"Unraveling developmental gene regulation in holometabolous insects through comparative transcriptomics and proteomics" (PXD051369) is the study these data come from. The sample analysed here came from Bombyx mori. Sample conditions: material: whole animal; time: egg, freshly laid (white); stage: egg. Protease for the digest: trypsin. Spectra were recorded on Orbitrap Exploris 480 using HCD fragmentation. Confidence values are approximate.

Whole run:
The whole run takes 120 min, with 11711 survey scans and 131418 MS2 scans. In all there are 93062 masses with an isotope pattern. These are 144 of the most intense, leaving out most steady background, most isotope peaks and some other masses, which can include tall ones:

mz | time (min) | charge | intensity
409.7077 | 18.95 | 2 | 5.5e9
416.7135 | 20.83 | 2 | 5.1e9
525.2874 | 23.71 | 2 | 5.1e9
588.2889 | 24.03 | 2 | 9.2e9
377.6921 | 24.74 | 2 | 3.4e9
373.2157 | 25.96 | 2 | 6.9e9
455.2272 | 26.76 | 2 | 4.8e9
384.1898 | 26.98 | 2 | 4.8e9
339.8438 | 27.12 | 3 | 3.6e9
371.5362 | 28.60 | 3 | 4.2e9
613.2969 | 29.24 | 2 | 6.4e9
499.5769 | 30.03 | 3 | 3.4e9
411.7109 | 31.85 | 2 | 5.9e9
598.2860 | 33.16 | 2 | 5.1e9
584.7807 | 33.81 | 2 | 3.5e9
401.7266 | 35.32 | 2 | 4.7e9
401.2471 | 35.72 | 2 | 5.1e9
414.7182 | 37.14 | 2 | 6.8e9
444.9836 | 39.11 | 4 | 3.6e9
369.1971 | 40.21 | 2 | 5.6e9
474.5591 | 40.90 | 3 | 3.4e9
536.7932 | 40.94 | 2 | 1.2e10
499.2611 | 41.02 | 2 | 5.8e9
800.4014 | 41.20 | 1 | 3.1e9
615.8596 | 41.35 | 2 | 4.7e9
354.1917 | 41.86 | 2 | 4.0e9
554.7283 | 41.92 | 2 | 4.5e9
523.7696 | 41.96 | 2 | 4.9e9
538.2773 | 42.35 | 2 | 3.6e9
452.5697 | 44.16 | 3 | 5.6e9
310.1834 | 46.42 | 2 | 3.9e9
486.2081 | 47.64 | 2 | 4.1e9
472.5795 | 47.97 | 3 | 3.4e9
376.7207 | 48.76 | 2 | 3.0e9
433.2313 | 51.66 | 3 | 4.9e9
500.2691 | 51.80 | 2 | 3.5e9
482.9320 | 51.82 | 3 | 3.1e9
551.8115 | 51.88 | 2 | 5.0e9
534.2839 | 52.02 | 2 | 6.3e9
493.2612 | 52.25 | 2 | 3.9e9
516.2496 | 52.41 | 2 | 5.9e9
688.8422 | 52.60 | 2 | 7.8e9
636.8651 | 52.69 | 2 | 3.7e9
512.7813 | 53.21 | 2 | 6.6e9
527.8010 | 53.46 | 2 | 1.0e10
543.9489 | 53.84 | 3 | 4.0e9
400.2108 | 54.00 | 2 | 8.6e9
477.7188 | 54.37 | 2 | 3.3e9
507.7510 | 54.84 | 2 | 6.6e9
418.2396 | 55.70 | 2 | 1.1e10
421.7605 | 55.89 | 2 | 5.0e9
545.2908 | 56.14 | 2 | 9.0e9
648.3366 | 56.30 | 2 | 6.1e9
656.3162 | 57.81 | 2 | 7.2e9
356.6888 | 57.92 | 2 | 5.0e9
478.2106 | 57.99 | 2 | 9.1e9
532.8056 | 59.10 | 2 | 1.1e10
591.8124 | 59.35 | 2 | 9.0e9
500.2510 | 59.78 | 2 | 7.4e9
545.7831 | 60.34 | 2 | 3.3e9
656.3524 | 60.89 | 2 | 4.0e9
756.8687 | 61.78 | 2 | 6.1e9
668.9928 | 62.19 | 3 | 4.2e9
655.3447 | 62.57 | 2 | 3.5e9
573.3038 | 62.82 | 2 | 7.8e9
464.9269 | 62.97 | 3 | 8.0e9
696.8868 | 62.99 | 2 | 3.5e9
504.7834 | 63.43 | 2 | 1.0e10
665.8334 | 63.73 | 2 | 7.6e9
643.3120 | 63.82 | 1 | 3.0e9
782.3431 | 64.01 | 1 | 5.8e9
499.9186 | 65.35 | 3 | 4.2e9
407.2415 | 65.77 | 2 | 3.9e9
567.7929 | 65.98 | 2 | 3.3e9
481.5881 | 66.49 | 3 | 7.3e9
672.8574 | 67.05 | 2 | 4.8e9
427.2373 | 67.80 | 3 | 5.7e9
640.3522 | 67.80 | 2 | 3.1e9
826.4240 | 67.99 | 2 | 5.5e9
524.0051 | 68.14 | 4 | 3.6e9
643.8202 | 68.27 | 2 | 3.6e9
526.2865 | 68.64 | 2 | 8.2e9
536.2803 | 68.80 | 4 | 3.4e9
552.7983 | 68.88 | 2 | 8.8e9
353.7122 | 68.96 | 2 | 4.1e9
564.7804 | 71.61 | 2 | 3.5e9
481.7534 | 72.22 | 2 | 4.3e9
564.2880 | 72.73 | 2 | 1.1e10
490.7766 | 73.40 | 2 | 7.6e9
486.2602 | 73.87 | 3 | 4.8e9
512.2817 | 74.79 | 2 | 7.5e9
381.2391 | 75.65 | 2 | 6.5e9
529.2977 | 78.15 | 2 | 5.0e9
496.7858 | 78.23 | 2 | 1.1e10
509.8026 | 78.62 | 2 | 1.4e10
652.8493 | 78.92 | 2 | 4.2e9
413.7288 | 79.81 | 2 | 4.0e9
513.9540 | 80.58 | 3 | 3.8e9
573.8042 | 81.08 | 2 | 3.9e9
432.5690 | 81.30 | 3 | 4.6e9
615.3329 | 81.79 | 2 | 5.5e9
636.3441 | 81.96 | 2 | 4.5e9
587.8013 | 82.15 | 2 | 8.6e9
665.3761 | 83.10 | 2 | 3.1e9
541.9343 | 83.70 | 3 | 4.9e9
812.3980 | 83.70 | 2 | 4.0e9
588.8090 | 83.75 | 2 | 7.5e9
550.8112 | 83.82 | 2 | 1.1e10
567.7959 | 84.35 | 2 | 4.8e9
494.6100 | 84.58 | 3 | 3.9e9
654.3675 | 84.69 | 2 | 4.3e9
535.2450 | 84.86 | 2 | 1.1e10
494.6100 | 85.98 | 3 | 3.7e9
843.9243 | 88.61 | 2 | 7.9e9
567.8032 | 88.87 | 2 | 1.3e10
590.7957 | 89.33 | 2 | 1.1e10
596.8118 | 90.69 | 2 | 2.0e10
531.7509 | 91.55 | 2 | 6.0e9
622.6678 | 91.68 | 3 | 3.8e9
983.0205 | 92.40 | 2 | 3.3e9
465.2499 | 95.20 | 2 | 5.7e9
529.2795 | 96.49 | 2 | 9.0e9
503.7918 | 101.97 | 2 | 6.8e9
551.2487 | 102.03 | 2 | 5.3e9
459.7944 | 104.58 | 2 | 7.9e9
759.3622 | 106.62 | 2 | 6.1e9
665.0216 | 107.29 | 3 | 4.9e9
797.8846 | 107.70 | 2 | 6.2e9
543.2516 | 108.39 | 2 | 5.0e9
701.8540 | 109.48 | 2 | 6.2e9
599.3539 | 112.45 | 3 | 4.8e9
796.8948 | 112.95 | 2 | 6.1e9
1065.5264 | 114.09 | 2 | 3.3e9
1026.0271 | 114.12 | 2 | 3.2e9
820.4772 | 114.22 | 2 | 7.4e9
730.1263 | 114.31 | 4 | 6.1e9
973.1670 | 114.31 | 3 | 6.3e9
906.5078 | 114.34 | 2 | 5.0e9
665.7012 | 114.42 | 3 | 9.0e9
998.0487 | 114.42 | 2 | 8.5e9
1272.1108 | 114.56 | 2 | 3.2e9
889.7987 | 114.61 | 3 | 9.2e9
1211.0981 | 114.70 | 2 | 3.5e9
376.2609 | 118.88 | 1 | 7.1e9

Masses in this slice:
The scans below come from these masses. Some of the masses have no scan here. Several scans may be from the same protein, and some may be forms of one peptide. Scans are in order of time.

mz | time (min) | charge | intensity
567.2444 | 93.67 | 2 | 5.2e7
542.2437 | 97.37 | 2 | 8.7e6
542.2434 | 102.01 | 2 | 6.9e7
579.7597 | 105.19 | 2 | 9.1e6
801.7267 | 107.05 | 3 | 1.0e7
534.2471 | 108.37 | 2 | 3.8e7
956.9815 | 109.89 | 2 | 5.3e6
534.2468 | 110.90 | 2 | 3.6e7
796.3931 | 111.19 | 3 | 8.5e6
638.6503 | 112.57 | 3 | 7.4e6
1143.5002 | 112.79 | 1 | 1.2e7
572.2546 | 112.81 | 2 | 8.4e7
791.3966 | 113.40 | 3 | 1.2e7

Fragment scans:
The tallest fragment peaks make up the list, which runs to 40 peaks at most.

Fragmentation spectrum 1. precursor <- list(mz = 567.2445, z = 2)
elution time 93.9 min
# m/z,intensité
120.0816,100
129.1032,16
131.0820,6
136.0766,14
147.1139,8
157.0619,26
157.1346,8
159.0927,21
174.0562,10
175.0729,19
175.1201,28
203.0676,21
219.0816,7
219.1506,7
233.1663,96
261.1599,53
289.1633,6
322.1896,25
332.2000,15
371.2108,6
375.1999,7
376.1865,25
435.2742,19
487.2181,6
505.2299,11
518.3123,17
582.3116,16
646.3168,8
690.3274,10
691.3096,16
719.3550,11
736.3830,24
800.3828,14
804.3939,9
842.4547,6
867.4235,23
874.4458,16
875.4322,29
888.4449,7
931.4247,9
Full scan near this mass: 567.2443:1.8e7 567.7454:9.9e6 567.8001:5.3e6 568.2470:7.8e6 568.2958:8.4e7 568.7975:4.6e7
Call: SDMW[+31.9898]M[+15.9949]IFR (prob. 0.90)
Protein: Vitellogenin (VG, Q27309)
What each peak is: 175.1201 is y1, 322.1896 is y2, 435.2742 is y3, 582.3116 is y4, 800.3828 is y5, 931.4247 is y6, 203.0676 is b2, 518.3123 is y4-CH4SO, 736.3830 is y5-CH4SO, 867.4235 is y6-CH4SO, 175.0729 is a2, 120.0816 is imm(F), 159.0927 is imm(W)

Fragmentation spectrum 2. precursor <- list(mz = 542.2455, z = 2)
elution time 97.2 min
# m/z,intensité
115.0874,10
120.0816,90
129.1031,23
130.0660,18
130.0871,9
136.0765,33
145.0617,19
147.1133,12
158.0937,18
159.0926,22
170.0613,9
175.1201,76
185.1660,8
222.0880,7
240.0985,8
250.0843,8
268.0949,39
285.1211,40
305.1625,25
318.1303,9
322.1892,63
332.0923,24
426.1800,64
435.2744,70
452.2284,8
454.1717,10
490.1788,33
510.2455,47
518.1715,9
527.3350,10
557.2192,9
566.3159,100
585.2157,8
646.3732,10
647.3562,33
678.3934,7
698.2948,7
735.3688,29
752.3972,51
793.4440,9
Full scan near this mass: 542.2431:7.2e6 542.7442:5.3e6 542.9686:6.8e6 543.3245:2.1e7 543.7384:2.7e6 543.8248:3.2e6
Relative to scan 1, the neutral mass is about 50.00 Da lighter. Recurring here: scan 1's y1, y2 and y3.
Call: SD[-18.0106]M[+15.9949]WMIFR (prob. 0.55); else S[-18.0106]DM[+15.9949]WMIFR (prob. 0.30)
Same sequence; the site is what is uncertain.
Protein: Vitellogenin (VG, Q27309)
What each peak is (best match): 175.1201 is y1, 322.1892 is y2, 435.2744 is y3, 566.3159 is y4, 752.3972 is y5, 332.0923 is b3, 518.1715 is b4, 158.0937 is y1-NH3, 305.1625 is y2-NH3, 735.3688 is y5-NH3, 268.0949 is b3-CH4SO, 454.1717 is b4-CH4SO, 585.2157 is b5-CH4SO, 490.1788 is a4, 510.2455 is precursor-CH4SO²⁺, 318.1303 is internal-WM, 120.0816 is imm(F), 159.0926 is imm(W)

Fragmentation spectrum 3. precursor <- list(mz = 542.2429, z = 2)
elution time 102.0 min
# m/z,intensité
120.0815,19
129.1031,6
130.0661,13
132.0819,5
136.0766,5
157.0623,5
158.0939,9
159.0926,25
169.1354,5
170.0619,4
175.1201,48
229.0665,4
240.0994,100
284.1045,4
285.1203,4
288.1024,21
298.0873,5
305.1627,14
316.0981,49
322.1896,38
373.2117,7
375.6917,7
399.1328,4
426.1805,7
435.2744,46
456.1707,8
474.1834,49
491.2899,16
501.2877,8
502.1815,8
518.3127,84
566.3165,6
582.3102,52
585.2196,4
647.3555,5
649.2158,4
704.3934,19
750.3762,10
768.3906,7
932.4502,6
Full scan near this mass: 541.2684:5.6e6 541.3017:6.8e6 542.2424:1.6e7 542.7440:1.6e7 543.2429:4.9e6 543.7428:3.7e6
Compared with scan 1, the neutral mass is about 50.00 Da lighter. Shared peaks include scan 1's y1, y2, y3 and y4.
Call: SD[-18.0106]MWM[+15.9949]IFR (prob. 0.50); else S[-18.0106]DMWM[+15.9949]IFR (prob. 0.30)
Same sequence; the site is what is uncertain.
Protein: Vitellogenin (VG, Q27309), if the peptide is right
What each peak is (best match): 175.1201 is y1, 322.1896 is y2, 435.2744 is y3, 582.3102 is y4, 768.3906 is y5, 316.0981 is b3, 502.1815 is b4, 649.2158 is b5, 158.0939 is y1-NH3, 305.1627 is y2-NH3, 518.3127 is y4-CH4SO, 704.3934 is y5-CH4SO, 932.4502 is y7-CH4SO, 298.0873 is b3-H2O, 585.2196 is b5-CH4SO, 157.0623 is a2, 288.1024 is a3, 474.1834 is a4, 229.0665 is internal-D[-18.0106]M, 120.0815 is imm(F), 159.0926 is imm(W)

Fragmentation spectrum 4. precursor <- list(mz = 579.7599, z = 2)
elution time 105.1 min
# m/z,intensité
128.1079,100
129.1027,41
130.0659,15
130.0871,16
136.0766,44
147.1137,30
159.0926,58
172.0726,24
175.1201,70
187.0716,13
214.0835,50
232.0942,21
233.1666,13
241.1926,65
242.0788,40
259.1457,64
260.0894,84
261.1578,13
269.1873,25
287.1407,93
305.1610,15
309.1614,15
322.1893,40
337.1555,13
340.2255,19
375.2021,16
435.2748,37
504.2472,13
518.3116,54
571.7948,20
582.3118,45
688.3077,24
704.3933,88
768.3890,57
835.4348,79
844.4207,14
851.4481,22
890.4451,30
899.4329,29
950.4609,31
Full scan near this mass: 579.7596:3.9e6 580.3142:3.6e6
Against scan 1, the neutral mass is about 25.03 Da heavier. Recurring here: that scan's y1, y2, y3 and y4.
Call: [+57.0215]-SDMWM[+15.9949]IFR (prob. 0.70); else SD[+57.0215]MWM[+15.9949]IFR (prob. 0.05)
Same sequence; the site is what is uncertain.
Protein: Vitellogenin (VG, Q27309), if the peptide is right
What each peak is (best match): 175.1201 is y1, 322.1893 is y2, 435.2748 is y3, 582.3118 is y4, 768.3890 is y5, 899.4329 is y6, 260.0894 is b2, 305.1610 is y2-NH3, 518.3116 is y4-CH4SO, 704.3933 is y5-CH4SO, 835.4348 is y6-CH4SO, 950.4609 is y7-CH4SO, 242.0788 is b2-H2O, 232.0942 is a2, 159.0926 is imm(W)

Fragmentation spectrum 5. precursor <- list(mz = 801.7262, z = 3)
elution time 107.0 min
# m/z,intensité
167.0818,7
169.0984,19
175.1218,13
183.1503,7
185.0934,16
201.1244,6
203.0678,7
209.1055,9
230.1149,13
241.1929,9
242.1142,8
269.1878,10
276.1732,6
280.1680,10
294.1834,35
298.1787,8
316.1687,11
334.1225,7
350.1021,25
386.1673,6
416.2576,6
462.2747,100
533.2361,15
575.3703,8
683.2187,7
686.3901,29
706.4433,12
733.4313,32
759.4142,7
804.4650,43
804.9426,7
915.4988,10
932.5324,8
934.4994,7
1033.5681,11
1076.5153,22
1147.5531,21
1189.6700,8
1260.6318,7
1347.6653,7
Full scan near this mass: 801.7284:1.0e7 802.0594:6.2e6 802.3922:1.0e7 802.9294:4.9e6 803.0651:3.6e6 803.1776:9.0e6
Call: SDM[+15.9949]WM[+15.9949]IFRDGVTQAGTLPAFK (prob. 0.99)
Protein: Vitellogenin (VG, Q27309)
What each peak is: 294.1834 is y2, 462.2747 is y4, 575.3703 is y5, 733.4313 is y7, 804.4650 is y8, 932.5324 is y9, 1033.5681 is y10, 1189.6700 is y12, 934.4994 is y17²⁺, 203.0678 is b2, 350.1021 is b3, 683.2187 is b5, 276.1732 is y2-H2O, 915.4988 is y9-NH3, 169.0984 is internal-PA, 201.1244 is internal-VT, 230.1149 is internal-TQ, 316.1687 is internal-PAF, 334.1225 is internal-M[+15.9949]W

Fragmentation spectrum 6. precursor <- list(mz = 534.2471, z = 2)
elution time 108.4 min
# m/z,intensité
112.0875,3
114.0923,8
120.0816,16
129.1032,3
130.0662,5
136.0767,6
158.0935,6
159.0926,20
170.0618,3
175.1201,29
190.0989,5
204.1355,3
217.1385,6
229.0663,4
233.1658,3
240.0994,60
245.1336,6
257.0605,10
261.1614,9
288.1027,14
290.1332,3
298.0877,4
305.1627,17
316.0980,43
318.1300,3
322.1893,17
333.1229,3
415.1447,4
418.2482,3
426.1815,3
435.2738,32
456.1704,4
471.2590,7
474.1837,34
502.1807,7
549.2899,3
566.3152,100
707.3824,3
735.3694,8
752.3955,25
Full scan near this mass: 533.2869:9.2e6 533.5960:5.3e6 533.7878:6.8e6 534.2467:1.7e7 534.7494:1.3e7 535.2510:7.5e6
Compared with scan 1, this peptide measures about 65.99 Da lighter. The peaks in common include that scan's y1, y2 and y3.
Call: SD[-18.0106]MWMIFR (prob. 0.55); else S[-18.0106]DMWMIFR (prob. 0.30)
Same sequence; the site is what is uncertain.
Protein: Vitellogenin (VG, Q27309)
What each peak is (best match): 175.1201 is y1, 322.1893 is y2, 435.2738 is y3, 566.3152 is y4, 752.3955 is y5, 316.0980 is b3, 502.1807 is b4, 158.0935 is y1-NH3, 305.1627 is y2-NH3, 418.2482 is y3-NH3, 549.2899 is y4-NH3, 735.3694 is y5-NH3, 298.0877 is b3-H2O, 288.1027 is a3, 474.1837 is a4, 217.1385 is internal-MI-CO, 229.0663 is internal-D[-18.0106]M, 233.1658 is internal-IF-CO, 245.1336 is internal-MI, 261.1614 is internal-IF, 290.1332 is internal-MW-CO, 318.1300 is internal-MW, 415.1447 is internal-D[-18.0106]MW, 112.0875 is imm(R-NH3), 120.0816 is imm(F), 159.0926 is imm(W)

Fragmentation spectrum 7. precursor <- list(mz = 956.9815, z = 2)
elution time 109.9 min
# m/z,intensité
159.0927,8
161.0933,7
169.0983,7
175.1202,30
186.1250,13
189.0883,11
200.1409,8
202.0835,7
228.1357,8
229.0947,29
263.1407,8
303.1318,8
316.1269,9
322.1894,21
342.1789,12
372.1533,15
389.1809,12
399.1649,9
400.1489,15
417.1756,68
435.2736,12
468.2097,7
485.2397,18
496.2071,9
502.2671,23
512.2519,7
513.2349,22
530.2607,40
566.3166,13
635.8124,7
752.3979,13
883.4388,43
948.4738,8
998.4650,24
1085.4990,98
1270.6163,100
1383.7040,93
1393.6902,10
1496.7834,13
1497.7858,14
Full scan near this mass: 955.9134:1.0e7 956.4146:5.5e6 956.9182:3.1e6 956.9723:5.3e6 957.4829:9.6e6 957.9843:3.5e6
Compared with scan 1, the neutral mass is about 779.47 Da heavier. The peaks in common include scan 1's y1, y2 and y3.
Call: TSNNIIK[+57.0215]SDMWMIFR (prob. 0.90)
Protein: Vitellogenin (VG, Q27309)
What each peak is: 175.1202 is y1, 322.1894 is y2, 435.2736 is y3, 566.3166 is y4, 752.3979 is y5, 883.4388 is y6, 998.4650 is y7, 1085.4990 is y8, 1270.6163 is y9, 635.8124 is y9²⁺, 1383.7040 is y10, 1496.7834 is y11, 189.0883 is b2, 303.1318 is b3, 417.1756 is b4, 530.2607 is b5, 399.1649 is b4-H2O, 400.1489 is b4-NH3, 512.2519 is b5-H2O, 513.2349 is b5-NH3, 161.0933 is a2, 389.1809 is a4, 502.2671 is a5, 948.4738 is precursor-NH3²⁺, 200.1409 is internal-NI-CO, 202.0835 is internal-SN, 228.1357 is internal-NI, 229.0947 is internal-NN, 316.1269 is internal-SNN, 342.1789 is internal-NNI, 159.0927 is imm(W), 1497.7858 is y11 isotope

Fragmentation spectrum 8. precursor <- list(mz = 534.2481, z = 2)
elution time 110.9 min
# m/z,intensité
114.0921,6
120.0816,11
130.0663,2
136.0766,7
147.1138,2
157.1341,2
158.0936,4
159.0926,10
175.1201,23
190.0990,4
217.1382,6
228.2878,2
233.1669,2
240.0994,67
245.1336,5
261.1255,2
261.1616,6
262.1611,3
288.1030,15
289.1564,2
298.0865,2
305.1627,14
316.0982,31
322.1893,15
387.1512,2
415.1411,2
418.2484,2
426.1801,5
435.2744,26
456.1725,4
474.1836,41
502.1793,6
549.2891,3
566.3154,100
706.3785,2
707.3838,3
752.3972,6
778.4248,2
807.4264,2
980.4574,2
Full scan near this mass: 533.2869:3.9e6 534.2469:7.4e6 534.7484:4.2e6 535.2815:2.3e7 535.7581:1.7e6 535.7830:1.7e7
Relative to scan 7, this peptide measures about 845.47 Da lighter. Recurring here: that scan's y1, y2, y3, y4 and y5.
Call: SD[-18.0106]MWMIFR (prob. 0.75); else S[-18.0106]DMWMIFR (prob. 0.15)
Same sequence; the site is what is uncertain.
Protein: Vitellogenin (VG, Q27309)
What each peak is (best match): 175.1201 is y1, 322.1893 is y2, 435.2744 is y3, 566.3154 is y4, 752.3972 is y5, 980.4574 is y7, 316.0982 is b3, 502.1793 is b4, 158.0936 is y1-NH3, 305.1627 is y2-NH3, 418.2484 is y3-NH3, 549.2891 is y4-NH3, 298.0865 is b3-H2O, 288.1030 is a3, 474.1836 is a4, 217.1382 is internal-MI-CO, 233.1669 is internal-IF-CO, 245.1336 is internal-MI, 261.1616 is internal-IF, 120.0816 is imm(F), 159.0926 is imm(W)

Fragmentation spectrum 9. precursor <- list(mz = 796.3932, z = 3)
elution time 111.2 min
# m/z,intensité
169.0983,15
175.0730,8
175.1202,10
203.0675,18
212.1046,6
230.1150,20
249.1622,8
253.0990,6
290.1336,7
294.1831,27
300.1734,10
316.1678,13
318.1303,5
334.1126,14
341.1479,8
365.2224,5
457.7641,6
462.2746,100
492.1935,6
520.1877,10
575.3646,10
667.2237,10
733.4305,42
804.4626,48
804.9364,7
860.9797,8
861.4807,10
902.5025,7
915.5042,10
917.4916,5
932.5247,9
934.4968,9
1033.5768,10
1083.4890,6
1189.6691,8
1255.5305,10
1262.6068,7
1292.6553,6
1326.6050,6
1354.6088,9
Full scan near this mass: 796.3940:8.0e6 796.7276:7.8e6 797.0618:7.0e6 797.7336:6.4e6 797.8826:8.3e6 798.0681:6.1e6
Relative to scan 5, this peptide measures about 16.00 Da lighter. The peaks in common include scan 5's y4, y5, y7, y8, y9, y10, y12 and y17²⁺. Moved by the same mass: scan 5's b3 to 334.1126, b5 to 667.2237.
Call: SDMWM[+15.9949]IFRDGVTQAGTLPAFK (prob. 0.99)
Protein: Vitellogenin (VG, Q27309)
What each peak is: 294.1831 is y2, 365.2224 is y3, 462.2746 is y4, 575.3646 is y5, 733.4305 is y7, 804.4626 is y8, 932.5247 is y9, 1033.5768 is y10, 1189.6691 is y12, 860.9797 is y16²⁺, 934.4968 is y17²⁺, 203.0675 is b2, 334.1126 is b3, 520.1877 is b4, 667.2237 is b5, 1083.4890 is b8, 1255.5305 is b10, 1354.6088 is b11, 915.5042 is y9-NH3, 457.7641 is y9-H2O²⁺, 902.5025 is y17-CH4SO²⁺, 175.0730 is a2, 492.1935 is a4, 1326.6050 is a11, 169.0983 is internal-PA, 212.1046 is internal-TQ-H2O, 230.1150 is internal-TQ, 290.1336 is internal-MW-CO, 316.1678 is internal-PAF, 318.1303 is internal-MW, 861.4807 is y16²⁺ isotope

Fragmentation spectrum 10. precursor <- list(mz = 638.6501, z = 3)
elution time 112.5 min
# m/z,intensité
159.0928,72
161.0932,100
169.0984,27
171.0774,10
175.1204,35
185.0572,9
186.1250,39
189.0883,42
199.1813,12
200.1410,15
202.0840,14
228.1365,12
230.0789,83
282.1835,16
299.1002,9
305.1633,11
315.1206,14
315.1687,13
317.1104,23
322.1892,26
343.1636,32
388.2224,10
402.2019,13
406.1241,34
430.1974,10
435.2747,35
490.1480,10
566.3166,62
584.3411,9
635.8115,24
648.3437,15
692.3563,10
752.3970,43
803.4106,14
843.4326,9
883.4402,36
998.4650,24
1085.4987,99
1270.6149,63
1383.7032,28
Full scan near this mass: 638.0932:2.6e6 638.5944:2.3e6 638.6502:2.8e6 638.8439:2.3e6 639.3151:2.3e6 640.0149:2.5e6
Relative to scan 7, the neutral mass is about 0.98 Da heavier. Recurring here: scan 7's y1, y2, y3, y4, y5, y6, y7 and y8.
Call: TSNNIIK[+58.0055]SDMWMIFR (prob. 0.70)
Protein: Vitellogenin (VG, Q27309), if the peptide is right
What each peak is: 175.1204 is y1, 322.1892 is y2, 435.2747 is y3, 566.3166 is y4, 752.3970 is y5, 883.4402 is y6, 998.4650 is y7, 1085.4987 is y8, 189.0883 is b2, 305.1633 is y2-NH3, 171.0774 is b2-H2O, 161.0932 is a2, 200.1410 is internal-NI-CO, 202.0840 is internal-SN, 228.1365 is internal-NI, 159.0928 is imm(W)

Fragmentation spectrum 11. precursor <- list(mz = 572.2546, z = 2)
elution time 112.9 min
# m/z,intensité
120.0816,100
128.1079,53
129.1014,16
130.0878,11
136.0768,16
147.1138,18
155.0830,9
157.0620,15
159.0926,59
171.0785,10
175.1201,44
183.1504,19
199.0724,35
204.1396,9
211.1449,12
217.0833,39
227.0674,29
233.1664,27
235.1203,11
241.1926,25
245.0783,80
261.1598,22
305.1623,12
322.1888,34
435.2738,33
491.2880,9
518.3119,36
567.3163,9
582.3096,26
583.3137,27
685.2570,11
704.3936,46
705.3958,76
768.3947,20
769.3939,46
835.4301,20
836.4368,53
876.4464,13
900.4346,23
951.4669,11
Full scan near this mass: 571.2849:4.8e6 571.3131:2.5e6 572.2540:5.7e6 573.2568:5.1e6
Compared with scan 1, the neutral mass is about 10.02 Da heavier. Shared peaks include scan 1's y1, y2, y3 and y4.
Call: [+42.0106]-SDMWM[+15.9949]IFR (prob. 0.85)
Protein: Vitellogenin (VG, Q27309)
What each peak is: 175.1201 is y1, 322.1888 is y2, 435.2738 is y3, 582.3096 is y4, 768.3947 is y5, 245.0783 is b2, 305.1623 is y2-NH3, 518.3119 is y4-CH4SO, 704.3936 is y5-CH4SO, 835.4301 is y6-CH4SO, 227.0674 is b2-H2O, 217.0833 is a2, 233.1664 is internal-IF-CO, 261.1598 is internal-IF, 120.0816 is imm(F), 159.0926 is imm(W)

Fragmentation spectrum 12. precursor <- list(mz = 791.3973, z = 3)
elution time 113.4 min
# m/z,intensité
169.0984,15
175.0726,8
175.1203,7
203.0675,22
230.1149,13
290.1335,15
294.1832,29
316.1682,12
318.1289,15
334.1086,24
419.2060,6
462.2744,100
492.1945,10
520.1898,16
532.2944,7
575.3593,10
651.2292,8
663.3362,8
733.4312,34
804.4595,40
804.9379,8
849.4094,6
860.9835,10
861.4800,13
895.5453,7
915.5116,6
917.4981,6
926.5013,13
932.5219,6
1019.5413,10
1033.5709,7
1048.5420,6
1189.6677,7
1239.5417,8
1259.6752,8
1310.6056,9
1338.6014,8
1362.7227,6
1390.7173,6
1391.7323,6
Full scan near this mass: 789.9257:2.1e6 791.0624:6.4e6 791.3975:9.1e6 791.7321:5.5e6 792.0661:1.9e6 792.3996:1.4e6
Call: SDMWMIFRDGVTQAGTLPAFK picked at isotope +1 (prob. 0.99)
Protein: Vitellogenin (VG, Q27309)
What each peak is: 294.1832 is y2, 462.2744 is y4, 575.3593 is y5, 733.4312 is y7, 804.4595 is y8, 932.5219 is y9, 1033.5709 is y10, 1189.6677 is y12, 860.9835 is y16²⁺, 926.5013 is y17²⁺, 1019.5413 is y18²⁺, 203.0675 is b2, 334.1086 is b3, 520.1898 is b4, 651.2292 is b5, 1239.5417 is b10, 1338.6014 is b11, 915.5116 is y9-NH3, 917.4981 is y17-H2O²⁺, 175.0726 is a2, 492.1945 is a4, 1310.6056 is a11, 169.0984 is internal-PA, 230.1149 is internal-TQ, 290.1335 is internal-MW-CO, 316.1682 is internal-PAF, 318.1289 is internal-MW, 419.2060 is internal-FRD, 532.2944 is internal-IFRD, 861.4800 is y16²⁺ isotope

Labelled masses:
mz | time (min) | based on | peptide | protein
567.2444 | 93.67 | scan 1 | SDMW[+31.9898]M[+15.9949]IFR | VG
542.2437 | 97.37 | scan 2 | SD[-18.0106]M[+15.9949]WMIFR (site uncertain) | VG
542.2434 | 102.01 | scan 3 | SD[-18.0106]MWM[+15.9949]IFR (uncertain) | VG, if the peptide is right
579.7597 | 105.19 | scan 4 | [+57.0215]-SDMWM[+15.9949]IFR (uncertain) | VG, if the peptide is right
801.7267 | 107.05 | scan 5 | SDM[+15.9949]WM[+15.9949]IFRDGVTQAGTLPAFK | VG
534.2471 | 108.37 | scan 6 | SD[-18.0106]MWMIFR (site uncertain) | VG
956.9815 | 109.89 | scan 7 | TSNNIIK[+57.0215]SDMWMIFR | VG
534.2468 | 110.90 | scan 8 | SD[-18.0106]MWMIFR (site uncertain) | VG
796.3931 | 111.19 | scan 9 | SDMWM[+15.9949]IFRDGVTQAGTLPAFK | VG
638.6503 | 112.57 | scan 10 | TSNNIIK[+58.0055]SDMWMIFR (uncertain) | VG, if the peptide is right
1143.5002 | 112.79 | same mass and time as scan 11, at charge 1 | [+42.0106]-SDMWM[+15.9949]IFR | VG
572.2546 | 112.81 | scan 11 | [+42.0106]-SDMWM[+15.9949]IFR | VG
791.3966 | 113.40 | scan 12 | SDMWMIFRDGVTQAGTLPAFK picked at isotope +1 | VG

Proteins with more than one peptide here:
- Scans 1, 2, 5, 6, 7, 8, 9, 11 and 12: 3 peptides of Vitellogenin (VG, Q27309). These scans cover residues 488-515 of its 1782 residues. Scans 3, 4 and 10 may belong here too.